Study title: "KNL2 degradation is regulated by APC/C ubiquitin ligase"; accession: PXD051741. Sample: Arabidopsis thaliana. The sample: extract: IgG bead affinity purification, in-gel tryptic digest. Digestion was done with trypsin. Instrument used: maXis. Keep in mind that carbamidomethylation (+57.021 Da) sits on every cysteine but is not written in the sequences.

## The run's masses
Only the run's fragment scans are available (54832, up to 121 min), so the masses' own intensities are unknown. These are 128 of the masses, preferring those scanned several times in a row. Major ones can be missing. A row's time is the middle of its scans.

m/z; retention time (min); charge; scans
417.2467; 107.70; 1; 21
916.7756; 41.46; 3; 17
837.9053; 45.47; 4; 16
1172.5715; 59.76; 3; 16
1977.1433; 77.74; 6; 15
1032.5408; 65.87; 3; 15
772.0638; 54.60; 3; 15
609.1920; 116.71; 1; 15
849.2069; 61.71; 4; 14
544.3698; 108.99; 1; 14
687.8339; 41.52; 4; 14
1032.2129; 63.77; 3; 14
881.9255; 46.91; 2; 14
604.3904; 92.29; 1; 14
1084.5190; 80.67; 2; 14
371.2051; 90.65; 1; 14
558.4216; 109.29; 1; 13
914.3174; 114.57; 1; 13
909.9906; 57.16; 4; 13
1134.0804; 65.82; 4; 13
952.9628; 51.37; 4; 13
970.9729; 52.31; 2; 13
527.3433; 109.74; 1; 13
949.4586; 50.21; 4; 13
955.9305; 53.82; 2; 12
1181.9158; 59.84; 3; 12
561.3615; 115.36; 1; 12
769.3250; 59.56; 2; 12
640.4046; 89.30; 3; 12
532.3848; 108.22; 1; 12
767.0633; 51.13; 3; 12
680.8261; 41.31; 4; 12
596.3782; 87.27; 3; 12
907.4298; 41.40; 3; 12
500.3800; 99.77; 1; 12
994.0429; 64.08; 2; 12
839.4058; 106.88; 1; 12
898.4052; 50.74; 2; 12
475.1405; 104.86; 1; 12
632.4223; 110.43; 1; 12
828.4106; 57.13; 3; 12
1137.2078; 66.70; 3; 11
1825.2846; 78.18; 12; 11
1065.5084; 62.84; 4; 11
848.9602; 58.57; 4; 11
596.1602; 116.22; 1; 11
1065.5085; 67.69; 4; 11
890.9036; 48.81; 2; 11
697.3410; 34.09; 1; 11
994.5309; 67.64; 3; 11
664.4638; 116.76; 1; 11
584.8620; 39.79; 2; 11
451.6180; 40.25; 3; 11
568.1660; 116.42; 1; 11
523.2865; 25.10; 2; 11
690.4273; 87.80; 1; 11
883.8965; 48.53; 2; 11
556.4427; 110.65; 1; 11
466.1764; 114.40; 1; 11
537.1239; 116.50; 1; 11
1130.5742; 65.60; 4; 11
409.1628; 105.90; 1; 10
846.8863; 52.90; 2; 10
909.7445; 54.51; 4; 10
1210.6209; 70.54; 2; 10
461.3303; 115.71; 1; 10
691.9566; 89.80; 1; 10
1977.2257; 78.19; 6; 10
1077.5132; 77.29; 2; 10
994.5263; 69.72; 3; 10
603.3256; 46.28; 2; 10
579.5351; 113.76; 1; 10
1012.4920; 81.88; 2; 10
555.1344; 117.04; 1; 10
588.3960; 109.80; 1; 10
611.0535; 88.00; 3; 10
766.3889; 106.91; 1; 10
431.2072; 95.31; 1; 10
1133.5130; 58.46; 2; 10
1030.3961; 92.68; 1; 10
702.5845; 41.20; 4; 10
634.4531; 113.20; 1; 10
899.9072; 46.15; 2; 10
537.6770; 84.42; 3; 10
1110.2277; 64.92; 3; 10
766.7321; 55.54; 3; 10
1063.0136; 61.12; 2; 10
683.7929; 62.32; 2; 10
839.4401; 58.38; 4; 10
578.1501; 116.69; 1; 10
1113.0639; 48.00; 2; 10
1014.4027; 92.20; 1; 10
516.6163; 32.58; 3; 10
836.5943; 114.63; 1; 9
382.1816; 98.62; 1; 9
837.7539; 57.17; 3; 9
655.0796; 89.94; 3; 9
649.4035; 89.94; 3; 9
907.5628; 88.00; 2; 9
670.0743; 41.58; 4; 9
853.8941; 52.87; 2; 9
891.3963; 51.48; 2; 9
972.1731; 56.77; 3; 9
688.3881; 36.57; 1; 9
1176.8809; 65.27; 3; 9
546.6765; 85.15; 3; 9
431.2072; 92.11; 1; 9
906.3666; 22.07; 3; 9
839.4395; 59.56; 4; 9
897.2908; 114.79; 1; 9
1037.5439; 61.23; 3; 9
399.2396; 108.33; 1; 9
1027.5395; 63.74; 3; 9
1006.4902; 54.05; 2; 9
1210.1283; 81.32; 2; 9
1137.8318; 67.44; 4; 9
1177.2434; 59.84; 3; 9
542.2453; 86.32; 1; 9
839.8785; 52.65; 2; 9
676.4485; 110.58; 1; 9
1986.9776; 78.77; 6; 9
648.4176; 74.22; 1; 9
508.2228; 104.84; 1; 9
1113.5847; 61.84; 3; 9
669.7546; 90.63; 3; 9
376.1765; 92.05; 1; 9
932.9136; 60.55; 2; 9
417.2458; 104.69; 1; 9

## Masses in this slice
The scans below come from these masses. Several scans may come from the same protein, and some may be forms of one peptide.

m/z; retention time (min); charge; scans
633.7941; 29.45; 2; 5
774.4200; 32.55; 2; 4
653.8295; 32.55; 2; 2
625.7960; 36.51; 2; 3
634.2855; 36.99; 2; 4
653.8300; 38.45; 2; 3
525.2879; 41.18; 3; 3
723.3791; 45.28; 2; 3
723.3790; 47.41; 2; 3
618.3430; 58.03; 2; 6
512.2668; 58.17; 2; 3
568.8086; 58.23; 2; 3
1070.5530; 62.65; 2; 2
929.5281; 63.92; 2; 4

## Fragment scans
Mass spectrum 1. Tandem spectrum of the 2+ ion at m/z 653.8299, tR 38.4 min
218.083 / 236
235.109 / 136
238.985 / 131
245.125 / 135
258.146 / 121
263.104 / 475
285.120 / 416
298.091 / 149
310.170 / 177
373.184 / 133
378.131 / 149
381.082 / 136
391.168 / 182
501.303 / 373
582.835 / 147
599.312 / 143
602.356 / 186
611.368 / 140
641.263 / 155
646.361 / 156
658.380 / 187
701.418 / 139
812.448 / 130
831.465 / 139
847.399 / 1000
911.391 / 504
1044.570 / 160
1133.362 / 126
Annotated peaks: a2 at 235.109, b2 at 263.104, b3 at 378.131, y4 at 501.303, y5 at 602.356, y6 at 701.418, y7-H2O at 812.448, y9 at 1044.570
Best hit: DFDVEVTPEKK
Reliability: firm, 99%
Also possible: none
Source protein: Kinetochore-associated protein KNL-2 homolog (KNL2, F4KCE9)

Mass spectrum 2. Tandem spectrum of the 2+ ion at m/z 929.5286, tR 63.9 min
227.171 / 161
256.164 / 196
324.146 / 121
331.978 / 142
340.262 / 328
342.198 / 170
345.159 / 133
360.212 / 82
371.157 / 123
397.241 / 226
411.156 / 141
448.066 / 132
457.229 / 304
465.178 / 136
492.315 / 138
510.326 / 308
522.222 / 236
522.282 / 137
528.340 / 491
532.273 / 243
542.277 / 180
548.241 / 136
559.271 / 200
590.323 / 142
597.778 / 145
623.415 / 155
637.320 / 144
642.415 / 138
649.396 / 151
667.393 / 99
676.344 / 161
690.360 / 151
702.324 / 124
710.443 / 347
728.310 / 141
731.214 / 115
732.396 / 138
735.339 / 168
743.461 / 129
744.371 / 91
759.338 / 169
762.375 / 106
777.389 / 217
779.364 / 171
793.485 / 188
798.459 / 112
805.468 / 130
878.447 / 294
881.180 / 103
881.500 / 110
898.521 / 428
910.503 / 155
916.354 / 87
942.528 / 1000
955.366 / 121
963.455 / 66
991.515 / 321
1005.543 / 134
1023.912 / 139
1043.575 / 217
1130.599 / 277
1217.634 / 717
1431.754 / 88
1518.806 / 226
Annotated peaks: b2 at 227.171, b3 at 340.262, b5-H2O at 510.326, y9²⁺ at 522.282, b5 at 528.340, y4 at 532.273, b6-H2O at 623.415, b7-H2O at 710.443, y6 at 732.396, b9-H2O at 898.521, y8 at 942.528, y9 at 1043.575, y10 at 1130.599, y11 at 1217.634, y13 at 1431.754, y14 at 1518.806
Best hit: LLLSTLSSTPISIDEIR
Reliability: firm, 99%
Also possible: none
Source protein: Probable RNA 3'-terminal phosphate cyclase-like protein (At5g22100, Q9C578)

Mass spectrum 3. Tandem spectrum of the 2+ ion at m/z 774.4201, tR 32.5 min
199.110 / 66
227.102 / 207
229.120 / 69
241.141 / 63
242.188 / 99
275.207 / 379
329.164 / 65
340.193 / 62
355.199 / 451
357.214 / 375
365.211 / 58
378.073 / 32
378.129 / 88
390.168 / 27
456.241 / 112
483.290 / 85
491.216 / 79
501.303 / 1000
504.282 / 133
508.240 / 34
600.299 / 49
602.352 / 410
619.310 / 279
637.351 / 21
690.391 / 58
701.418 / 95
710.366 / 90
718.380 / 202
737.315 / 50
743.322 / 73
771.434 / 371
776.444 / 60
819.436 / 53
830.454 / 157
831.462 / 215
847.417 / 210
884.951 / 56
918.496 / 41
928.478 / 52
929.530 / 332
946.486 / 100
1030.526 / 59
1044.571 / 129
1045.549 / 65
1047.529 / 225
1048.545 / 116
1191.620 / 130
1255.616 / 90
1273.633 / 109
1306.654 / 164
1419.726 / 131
Relative to scan 1, the neutral mass is about 241.18 Da heavier. Recurring here: scan 1's y4, y5, y6 and y9. Moved by the same mass: that scan's b2 to 504.282 (b4 here), b3 to 619.310 (b5 here).
Annotated peaks: internal TP at 199.110, internal PE at 227.102, internal ID at 229.120, b2 at 242.188, y2 at 275.207, b3-NH3 at 340.193, internal PEK at 355.199, b3 at 357.214, internal DFD at 378.129, y4-H2O at 483.290, internal IDFD at 491.216, y4 at 501.303, b4 at 504.282, y5 at 602.352, b5 at 619.310, y6 at 701.418, y12²⁺ at 710.366, b6 at 718.380, y7 at 830.454, b7 at 847.417, a8 at 918.496, b8-H2O at 928.478, y8 at 929.530, b8 at 946.486, b9-NH3 at 1030.526, y9 at 1044.571, b9 at 1047.529, y10 at 1191.620, b11-H2O at 1255.616, b11 at 1273.633, y11 at 1306.654, y12 at 1419.726
Best hit: KIDFDVEVTPEKK
Reliability: firm, 99%
Also possible: none
Source protein: Kinetochore-associated protein KNL-2 homolog (KNL2, F4KCE9)

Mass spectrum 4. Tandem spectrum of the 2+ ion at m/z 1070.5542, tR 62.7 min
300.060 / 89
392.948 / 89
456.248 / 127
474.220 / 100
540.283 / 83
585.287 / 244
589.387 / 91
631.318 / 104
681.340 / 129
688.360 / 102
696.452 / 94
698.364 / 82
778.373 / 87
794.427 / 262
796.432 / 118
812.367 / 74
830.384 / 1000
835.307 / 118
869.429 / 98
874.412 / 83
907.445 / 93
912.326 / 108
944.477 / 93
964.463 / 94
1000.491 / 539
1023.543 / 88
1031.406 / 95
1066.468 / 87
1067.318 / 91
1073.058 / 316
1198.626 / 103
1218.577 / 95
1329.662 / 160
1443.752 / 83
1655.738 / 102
Annotated peaks: b5 at 585.287, b6-NH3 at 681.340, b6 at 698.364, b7-NH3 at 794.427, y7-H2O at 812.367, y7 at 830.384, y9 at 1000.491, b9-H2O at 1023.543, y12 at 1329.662
Best hit: LEDNLLIETVGIPVQDDEK
Reliability: good, 90%
Also possible: none
Source protein: Radical SAM superfamily protein (At2g39670, F4IVY6)

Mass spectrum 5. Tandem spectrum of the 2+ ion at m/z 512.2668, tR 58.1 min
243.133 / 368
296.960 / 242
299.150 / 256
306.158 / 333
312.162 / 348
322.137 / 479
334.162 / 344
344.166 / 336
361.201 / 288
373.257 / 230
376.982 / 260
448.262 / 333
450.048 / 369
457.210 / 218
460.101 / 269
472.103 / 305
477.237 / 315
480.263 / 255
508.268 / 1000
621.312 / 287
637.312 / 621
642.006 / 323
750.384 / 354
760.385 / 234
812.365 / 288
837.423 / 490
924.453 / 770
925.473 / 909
Annotated peaks: y2-NH3 at 344.166, y2 at 361.201, internal SLEF at 477.237, y3 at 508.268, y4 at 637.312, y5 at 750.384, y6 at 837.423, y7 at 924.453
Best hit: VSSLEFWR
Reliability: firm, 99%
Also possible: none
Source protein: Kinetochore-associated protein KNL-2 homolog (KNL2, F4KCE9)

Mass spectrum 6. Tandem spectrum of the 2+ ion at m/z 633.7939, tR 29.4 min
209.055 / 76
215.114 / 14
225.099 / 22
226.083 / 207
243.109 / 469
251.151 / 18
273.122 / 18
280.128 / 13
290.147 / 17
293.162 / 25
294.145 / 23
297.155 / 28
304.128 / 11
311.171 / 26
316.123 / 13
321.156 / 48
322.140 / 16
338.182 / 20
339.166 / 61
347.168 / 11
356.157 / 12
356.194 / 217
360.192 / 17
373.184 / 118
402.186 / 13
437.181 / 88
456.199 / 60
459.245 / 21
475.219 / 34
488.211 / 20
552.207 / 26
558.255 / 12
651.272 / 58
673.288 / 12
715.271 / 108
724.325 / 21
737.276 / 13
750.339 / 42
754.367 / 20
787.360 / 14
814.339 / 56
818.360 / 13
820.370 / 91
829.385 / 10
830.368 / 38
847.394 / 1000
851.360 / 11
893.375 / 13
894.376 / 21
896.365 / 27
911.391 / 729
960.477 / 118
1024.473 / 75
Annotated peaks: a2 at 215.114, b2-H2O at 225.099, b2-NH3 at 226.083, b2 at 243.109, y2-NH3 at 273.122, y2 at 290.147, b3-H2O at 338.182, b3-NH3 at 339.166, b3 at 356.194, internal PVY at 360.192, y3-CH4SO at 373.184, y3 at 437.181, y7²⁺ at 456.199, internal PVYD at 475.219, y4-CH4SO at 488.211, y4 at 552.207, y5-CH4SO at 651.272, y5 at 715.271, internal PVYDM[Oxidation]D at 737.276, y6-CH4SO at 750.339, y6 at 814.339, y7-CH4SO at 847.394, y7-H2O at 893.375, y7-NH3 at 894.376, y7 at 911.391, y8-CH4SO at 960.477, y8 at 1024.473
Best hit: NQIPVYDM[Oxidation]DR
Reliability: firm, 99%
Also possible: none
Source protein: Kinetochore-associated protein KNL-2 homolog (KNL2, F4KCE9)

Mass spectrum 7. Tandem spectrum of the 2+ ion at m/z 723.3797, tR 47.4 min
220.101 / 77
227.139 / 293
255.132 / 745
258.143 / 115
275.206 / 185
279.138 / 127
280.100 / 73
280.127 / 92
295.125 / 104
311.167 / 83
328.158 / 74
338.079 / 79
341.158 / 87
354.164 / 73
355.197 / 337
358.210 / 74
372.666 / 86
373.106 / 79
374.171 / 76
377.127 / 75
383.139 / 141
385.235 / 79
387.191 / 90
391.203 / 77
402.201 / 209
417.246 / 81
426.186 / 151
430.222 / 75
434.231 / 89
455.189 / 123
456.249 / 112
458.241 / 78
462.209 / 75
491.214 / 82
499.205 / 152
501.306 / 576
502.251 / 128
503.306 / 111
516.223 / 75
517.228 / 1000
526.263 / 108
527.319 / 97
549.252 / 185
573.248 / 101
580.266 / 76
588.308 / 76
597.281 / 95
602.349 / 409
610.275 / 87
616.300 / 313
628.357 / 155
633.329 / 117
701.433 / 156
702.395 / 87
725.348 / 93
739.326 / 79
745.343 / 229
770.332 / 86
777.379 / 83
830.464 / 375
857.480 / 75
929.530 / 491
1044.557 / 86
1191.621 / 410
Compared with scan 3, this peptide measures about 102.08 Da lighter. Shared peaks include scan 3's y2, y4, y5, y6, y7, y8, y9 and y10. Moved by the same mass: that scan's b3 to 255.132 (b2 here), b4 to 402.201 (b3 here), b5 to 517.228 (b4 here), b6 to 616.300 (b5 here), b7 to 745.343 (b6 here).
Annotated peaks: a2 at 227.139, b2 at 255.132, internal EK at 258.143, y2 at 275.206, internal PEK at 355.197, b3 at 402.201, internal TPEK at 456.249, internal FDVE at 491.214, y4 at 501.306, b4 at 517.228, y5 at 602.349, b5 at 616.300, y6 at 701.433, b6 at 745.343, y7 at 830.464, y8 at 929.530, y9 at 1044.557, y10 at 1191.621
Best hit: [Delta:H(2)C(2)]-IDFDVEVTPEKK
Reliability: good, 90%
Also possible: none
Source protein: Kinetochore-associated protein KNL-2 homolog (KNL2, F4KCE9)

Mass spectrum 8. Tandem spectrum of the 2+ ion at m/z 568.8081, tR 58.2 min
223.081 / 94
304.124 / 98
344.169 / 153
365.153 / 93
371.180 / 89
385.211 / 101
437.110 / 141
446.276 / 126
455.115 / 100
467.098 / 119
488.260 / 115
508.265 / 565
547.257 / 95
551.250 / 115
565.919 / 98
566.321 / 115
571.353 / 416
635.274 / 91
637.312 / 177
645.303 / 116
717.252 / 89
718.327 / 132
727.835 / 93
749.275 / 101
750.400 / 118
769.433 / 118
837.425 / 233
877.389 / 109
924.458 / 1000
Against scan 5, the neutral mass is about 113.08 Da heavier. The peaks in common include scan 5's y3, y4, y5, y6 and y7.
Annotated peaks: y2-NH3 at 344.169, y3 at 508.265, y4 at 637.312, y5 at 750.400, y6 at 837.425, y7 at 924.458
Best hit: LVSSLEFWR
Reliability: firm, 99%
Also possible: none
Source protein: Kinetochore-associated protein KNL-2 homolog (KNL2, F4KCE9)

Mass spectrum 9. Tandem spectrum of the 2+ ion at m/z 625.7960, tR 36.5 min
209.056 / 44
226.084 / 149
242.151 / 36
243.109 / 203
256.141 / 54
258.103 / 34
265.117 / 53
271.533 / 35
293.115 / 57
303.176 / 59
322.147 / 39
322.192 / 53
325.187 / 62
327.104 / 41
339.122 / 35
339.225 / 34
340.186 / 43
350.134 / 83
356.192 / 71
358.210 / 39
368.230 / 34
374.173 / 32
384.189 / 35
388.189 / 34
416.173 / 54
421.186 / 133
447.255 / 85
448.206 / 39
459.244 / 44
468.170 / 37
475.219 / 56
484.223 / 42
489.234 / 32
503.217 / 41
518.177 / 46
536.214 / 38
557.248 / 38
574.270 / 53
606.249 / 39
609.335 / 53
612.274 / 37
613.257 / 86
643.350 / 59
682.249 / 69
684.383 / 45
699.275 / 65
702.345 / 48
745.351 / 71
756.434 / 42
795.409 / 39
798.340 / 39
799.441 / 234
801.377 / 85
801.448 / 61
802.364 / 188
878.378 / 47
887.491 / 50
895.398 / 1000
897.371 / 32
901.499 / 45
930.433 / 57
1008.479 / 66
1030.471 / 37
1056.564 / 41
Relative to scan 6, the neutral mass is about 16.00 Da lighter. Recurring here: scan 6's b2 and b3. Shifted by that mass: that scan's y3 to 421.186, y4 to 536.214, y5 to 699.275, y6 to 798.340, y7 to 895.398.
Annotated peaks: b2-NH3 at 226.084, internal QI at 242.151, b2 at 243.109, b3 at 356.192, y3 at 421.186, y7²⁺ at 448.206, internal PVYD at 475.219, y4 at 536.214, y5-NH3 at 682.249, y5 at 699.275, y6 at 798.340, y7-NH3 at 878.378, y7 at 895.398, y8 at 1008.479
Best hit: NQIPVYDMDR
Reliability: firm, 99%
Also possible: none
Source protein: Kinetochore-associated protein KNL-2 homolog (KNL2, F4KCE9)

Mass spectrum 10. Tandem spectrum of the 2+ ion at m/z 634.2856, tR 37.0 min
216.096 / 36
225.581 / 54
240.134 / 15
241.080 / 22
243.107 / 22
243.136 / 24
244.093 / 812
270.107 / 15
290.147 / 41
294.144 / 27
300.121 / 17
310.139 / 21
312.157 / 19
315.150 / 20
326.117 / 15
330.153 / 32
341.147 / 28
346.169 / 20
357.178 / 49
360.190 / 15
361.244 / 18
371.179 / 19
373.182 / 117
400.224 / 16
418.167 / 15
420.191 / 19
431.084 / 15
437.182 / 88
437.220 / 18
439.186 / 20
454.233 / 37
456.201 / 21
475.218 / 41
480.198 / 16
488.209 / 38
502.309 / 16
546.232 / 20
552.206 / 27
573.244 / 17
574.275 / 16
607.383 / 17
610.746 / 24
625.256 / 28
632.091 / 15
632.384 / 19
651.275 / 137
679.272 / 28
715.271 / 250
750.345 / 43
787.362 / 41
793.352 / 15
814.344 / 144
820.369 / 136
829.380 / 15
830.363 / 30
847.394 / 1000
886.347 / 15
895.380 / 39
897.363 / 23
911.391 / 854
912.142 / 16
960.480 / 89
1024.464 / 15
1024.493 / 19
Compared with scan 6, this peptide measures about 0.98 Da heavier. The peaks in common include that scan's y2, y3, y4, y5, y6, y7, y7²⁺ and y8. Moved by the same mass: that scan's b2 to 244.093, b3 to 357.178.
Annotated peaks: a2 at 216.096, b2 at 244.093, y2 at 290.147, b3 at 357.178, internal PVY at 360.190, y3-CH4SO at 373.182, y3 at 437.182, b4 at 454.233, y7²⁺ at 456.201, internal PVYD at 475.218, y4-CH4SO at 488.209, y4 at 552.206, y5-CH4SO at 651.275, y5 at 715.271, y6-CH4SO at 750.345, y6 at 814.344, y7-CH4SO at 847.394, y7 at 911.391, y8-CH4SO at 960.480, y8 at 1024.464
Best hit: N[Deamidated]QIPVYDM[Oxidation]DR
Reliability: fair, 70%
Also possible: NQ[Deamidated]IPVYDM[Oxidation]DR, speculative, 25%
These differ only in where the modification sits.
Source protein: Kinetochore-associated protein KNL-2 homolog (KNL2, F4KCE9)

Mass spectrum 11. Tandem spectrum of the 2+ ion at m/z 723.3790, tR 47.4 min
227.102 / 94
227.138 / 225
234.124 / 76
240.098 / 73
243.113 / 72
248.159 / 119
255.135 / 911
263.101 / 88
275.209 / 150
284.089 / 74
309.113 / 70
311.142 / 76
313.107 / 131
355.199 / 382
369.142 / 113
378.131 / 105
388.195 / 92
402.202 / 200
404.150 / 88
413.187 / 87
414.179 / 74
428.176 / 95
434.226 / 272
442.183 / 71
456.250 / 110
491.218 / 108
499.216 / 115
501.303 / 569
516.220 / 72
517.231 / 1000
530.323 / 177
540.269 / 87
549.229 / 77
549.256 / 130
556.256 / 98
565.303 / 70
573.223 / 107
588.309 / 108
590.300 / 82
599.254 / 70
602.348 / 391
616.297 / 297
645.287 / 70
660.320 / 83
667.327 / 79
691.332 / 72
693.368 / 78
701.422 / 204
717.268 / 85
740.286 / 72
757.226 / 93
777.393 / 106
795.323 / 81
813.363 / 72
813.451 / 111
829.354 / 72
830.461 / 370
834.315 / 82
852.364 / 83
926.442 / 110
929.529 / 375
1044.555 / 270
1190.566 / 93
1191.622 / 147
The same precursor as scan 7 and at about the same time. Recurring here: that scan's y2, y4, y5, y6, y7, y8, y9 and y10.
Annotated peaks: internal PE at 227.102, a2 at 227.138, b2 at 255.135, internal DF at 263.101, y2 at 275.209, internal PEK at 355.199, internal DFD at 378.131, b3 at 402.202, b4-H2O at 499.216, y4 at 501.303, b4 at 517.231, y5 at 602.348, b5 at 616.297, y6 at 701.422, y7 at 830.461, y8 at 929.529, y9 at 1044.555, y10 at 1191.622
Best hit: [Delta:H(2)C(2)]-IDFDVEVTPEKK
Reliability: good, 85%
Also possible: another sequence or form, speculative, 15%
Source protein: Kinetochore-associated protein KNL-2 homolog (KNL2, F4KCE9)

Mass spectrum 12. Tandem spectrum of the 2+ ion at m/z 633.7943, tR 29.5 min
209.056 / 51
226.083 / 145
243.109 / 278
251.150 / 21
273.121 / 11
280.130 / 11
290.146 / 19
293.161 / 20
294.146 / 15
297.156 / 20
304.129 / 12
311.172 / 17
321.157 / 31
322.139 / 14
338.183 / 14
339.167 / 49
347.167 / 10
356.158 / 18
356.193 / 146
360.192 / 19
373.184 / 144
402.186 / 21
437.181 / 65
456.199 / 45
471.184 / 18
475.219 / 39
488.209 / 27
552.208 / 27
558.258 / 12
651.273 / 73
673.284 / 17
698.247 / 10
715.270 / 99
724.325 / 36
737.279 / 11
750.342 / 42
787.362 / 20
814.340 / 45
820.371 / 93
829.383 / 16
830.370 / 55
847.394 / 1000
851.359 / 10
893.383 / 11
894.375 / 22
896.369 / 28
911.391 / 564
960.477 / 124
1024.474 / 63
The same precursor as scan 6 and at about the same time. Recurring here: scan 6's y2, y3, y4, y5, y6, y7, y7²⁺ and y8.
Annotated peaks: b2-NH3 at 226.083, b2 at 243.109, y2-NH3 at 273.121, y2 at 290.146, b3-H2O at 338.183, b3-NH3 at 339.167, b3 at 356.193, internal PVY at 360.192, y3-CH4SO at 373.184, y3 at 437.181, y7²⁺ at 456.199, internal PVYD at 475.219, y4-CH4SO at 488.209, y4 at 552.208, y5-CH4SO at 651.273, y5-NH3 at 698.247, y5 at 715.270, internal PVYDM[Oxidation]D at 737.279, y6-CH4SO at 750.342, y6 at 814.340, y7-CH4SO at 847.394, y7-H2O at 893.383, y7 at 911.391, y8-CH4SO at 960.477, y8 at 1024.474
Best hit: NQIPVYDM[Oxidation]DR
Reliability: firm, 99%
Also possible: none
Source protein: Kinetochore-associated protein KNL-2 homolog (KNL2, F4KCE9)

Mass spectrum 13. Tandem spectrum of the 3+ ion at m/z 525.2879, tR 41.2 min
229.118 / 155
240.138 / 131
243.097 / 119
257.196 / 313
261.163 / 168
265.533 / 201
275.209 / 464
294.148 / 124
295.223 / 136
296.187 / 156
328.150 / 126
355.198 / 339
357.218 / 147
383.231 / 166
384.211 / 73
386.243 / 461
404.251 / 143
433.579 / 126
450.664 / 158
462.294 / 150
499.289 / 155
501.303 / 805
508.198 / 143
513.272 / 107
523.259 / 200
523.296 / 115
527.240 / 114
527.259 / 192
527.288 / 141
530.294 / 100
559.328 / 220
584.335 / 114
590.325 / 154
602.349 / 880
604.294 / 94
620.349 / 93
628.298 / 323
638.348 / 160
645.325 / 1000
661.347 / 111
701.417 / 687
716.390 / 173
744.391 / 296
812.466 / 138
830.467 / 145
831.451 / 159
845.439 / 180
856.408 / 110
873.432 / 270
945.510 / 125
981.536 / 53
Compared with scan 3, the neutral mass is about 26.02 Da heavier. Recurring here: scan 3's y2, y4, y5, y6 and y7. Shifted by that mass: scan 3's b3 to 383.231, b4 to 530.294, b5 to 645.325, b6 to 744.391, b7 to 873.432.
Annotated peaks: internal ID at 229.118, y2-H2O at 257.196, y2 at 275.209, internal TPE at 328.150, internal PEK at 355.198, b3 at 383.231, y3-H2O at 386.243, y3 at 404.251, y4 at 501.303, b4-NH3 at 513.272, b4 at 530.294, y5-H2O at 584.335, y5 at 602.349, b5-NH3 at 628.298, b5 at 645.325, y6 at 701.417, b6 at 744.391, y7 at 830.467, a7 at 845.439, b7-NH3 at 856.408, b7 at 873.432
Best hit: [Delta:H(2)C(2)]-KIDFDVEVTPEKK
Reliability: good, 90%
Also possible: none
Source protein: Kinetochore-associated protein KNL-2 homolog (KNL2, F4KCE9)

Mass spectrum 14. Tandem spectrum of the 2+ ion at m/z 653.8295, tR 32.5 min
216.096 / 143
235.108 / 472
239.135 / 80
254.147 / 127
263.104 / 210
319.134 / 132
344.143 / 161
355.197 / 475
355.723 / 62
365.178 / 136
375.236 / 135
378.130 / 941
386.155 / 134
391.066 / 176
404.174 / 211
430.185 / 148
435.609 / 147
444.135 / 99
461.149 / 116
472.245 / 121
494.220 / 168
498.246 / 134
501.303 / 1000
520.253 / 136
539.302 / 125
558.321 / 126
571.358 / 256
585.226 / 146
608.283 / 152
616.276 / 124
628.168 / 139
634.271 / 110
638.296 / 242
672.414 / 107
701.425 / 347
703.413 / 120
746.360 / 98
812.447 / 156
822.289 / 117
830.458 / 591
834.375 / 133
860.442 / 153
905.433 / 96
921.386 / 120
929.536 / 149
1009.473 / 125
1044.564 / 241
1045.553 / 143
Same precursor as scan 1, but 6 min earlier. The peaks in common include scan 1's b2, b3, y4, y6 and y9.
Annotated peaks: a2 at 235.108, b2 at 263.104, internal PEK at 355.197, b3 at 378.130, y4 at 501.303, y6 at 701.425, y7-H2O at 812.447, y7 at 830.458, y8 at 929.536, y9 at 1044.564
Best hit: DFDVEVTPEKK
Reliability: firm, 99%
Also possible: none
Source protein: Kinetochore-associated protein KNL-2 homolog (KNL2, F4KCE9)

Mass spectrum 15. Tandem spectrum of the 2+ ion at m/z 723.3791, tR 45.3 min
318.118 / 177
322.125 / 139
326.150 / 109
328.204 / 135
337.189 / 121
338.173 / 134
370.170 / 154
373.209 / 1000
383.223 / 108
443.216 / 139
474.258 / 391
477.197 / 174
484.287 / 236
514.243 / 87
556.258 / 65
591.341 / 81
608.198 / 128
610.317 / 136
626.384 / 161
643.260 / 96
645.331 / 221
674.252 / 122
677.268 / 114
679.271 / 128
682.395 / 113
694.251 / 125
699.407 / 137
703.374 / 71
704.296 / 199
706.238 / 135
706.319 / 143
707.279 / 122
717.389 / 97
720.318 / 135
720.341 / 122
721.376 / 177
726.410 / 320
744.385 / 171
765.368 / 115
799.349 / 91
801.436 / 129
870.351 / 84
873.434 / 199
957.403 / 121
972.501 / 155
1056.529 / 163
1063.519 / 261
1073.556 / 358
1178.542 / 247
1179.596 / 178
Relative to scan 13, this peptide measures about 128.10 Da lighter. Recurring here: scan 13's b3, b5, b6 and b7. Moved by the same mass: that scan's y4 to 373.209 (y3 here), y5 to 474.258 (y4 here).
Annotated peaks: y3 at 373.209, b3 at 383.223, internal DVEV at 443.216, y4 at 474.258, internal DFDV at 477.197, b5 at 645.331, b6 at 744.385, y7 at 801.436, b7 at 873.434, b8 at 972.501, b9-NH3 at 1056.529, y9 at 1063.519, b9 at 1073.556, y10 at 1178.542
Best hit: [Delta:H(2)C(2)]-KIDFDVEVTPEK
Reliability: tentative, 60%
Also possible: another sequence or form, tentative, 40%
Source protein: Kinetochore-associated protein KNL-2 homolog (KNL2, F4KCE9), if the peptide is right

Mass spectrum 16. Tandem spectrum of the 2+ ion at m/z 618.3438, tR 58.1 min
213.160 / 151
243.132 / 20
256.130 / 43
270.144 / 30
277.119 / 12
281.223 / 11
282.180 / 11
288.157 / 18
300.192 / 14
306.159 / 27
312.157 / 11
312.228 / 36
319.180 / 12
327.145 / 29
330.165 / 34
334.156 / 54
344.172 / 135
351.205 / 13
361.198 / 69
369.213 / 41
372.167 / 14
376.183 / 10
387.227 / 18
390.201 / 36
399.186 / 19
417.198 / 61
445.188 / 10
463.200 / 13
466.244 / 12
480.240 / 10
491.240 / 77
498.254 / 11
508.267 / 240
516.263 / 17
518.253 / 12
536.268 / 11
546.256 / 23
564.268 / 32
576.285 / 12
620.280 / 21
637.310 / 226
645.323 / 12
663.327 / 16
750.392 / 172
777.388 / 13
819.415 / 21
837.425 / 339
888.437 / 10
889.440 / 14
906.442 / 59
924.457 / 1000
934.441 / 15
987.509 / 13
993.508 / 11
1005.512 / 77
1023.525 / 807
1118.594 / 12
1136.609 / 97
Against scan 8, the neutral mass is about 99.07 Da heavier. The peaks in common include that scan's y3, y4, y5, y6 and y7.
Annotated peaks: b2 at 213.160, internal LE at 243.132, internal SSL-H2O at 270.144, internal EF at 277.119, internal LVS-H2O at 282.180, internal SSL at 288.157, internal LVS at 300.192, internal FW-CO at 306.159, internal SLE-H2O at 312.157, b3 at 312.228, internal SLE at 330.165, internal FW at 334.156, y2-NH3 at 344.172, y2 at 361.198, internal LVSS at 387.227, internal LEF at 390.201, internal SSLE at 417.198, internal EFW-H2O at 445.188, internal EFW at 463.200, y3-NH3 at 491.240, y3 at 508.267, internal LEFW at 576.285, y4-NH3 at 620.280, y4 at 637.310, y5 at 750.392, y6-H2O at 819.415, y6 at 837.425, y7-H2O at 906.442, y7 at 924.457, y8-H2O at 1005.512, y8 at 1023.525, y9-H2O at 1118.594, y9 at 1136.609
Best hit: VLVSSLEFWR
Reliability: firm, 99%
Also possible: none
Source protein: Kinetochore-associated protein KNL-2 homolog (KNL2, F4KCE9)

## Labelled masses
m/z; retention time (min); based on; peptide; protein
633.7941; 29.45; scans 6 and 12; NQIPVYDM[Oxidation]DR; KNL2
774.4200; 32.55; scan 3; KIDFDVEVTPEKK; KNL2
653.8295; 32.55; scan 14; DFDVEVTPEKK; KNL2
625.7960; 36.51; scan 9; NQIPVYDMDR; KNL2
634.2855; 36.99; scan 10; N[Deamidated]QIPVYDM[Oxidation]DR (site uncertain); KNL2
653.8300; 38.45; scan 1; DFDVEVTPEKK; KNL2
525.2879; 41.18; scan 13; [Delta:H(2)C(2)]-KIDFDVEVTPEKK; KNL2
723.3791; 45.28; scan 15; [Delta:H(2)C(2)]-KIDFDVEVTPEK (uncertain); KNL2, if the peptide is right
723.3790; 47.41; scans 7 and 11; [Delta:H(2)C(2)]-IDFDVEVTPEKK; KNL2
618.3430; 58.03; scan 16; VLVSSLEFWR; KNL2
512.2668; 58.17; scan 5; VSSLEFWR; KNL2
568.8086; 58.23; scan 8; LVSSLEFWR; KNL2
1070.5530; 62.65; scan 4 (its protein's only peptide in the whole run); LEDNLLIETVGIPVQDDEK; Radical SAM superfamily protein (F4IVY6) (rests on one peptide)
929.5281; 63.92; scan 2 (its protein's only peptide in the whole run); LLLSTLSSTPISIDEIR; At5g22100 (rests on one peptide)

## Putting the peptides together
- Scans 1, 3, 5, 6, 7, 8, 9, 10, 11, 12, 13, 14 and 16: 7 peptides of Kinetochore-associated protein KNL-2 homolog (KNL2, F4KCE9). These scans cover residues 511-523 and 547-566 of its 598 residues. Scan 15 may belong here too.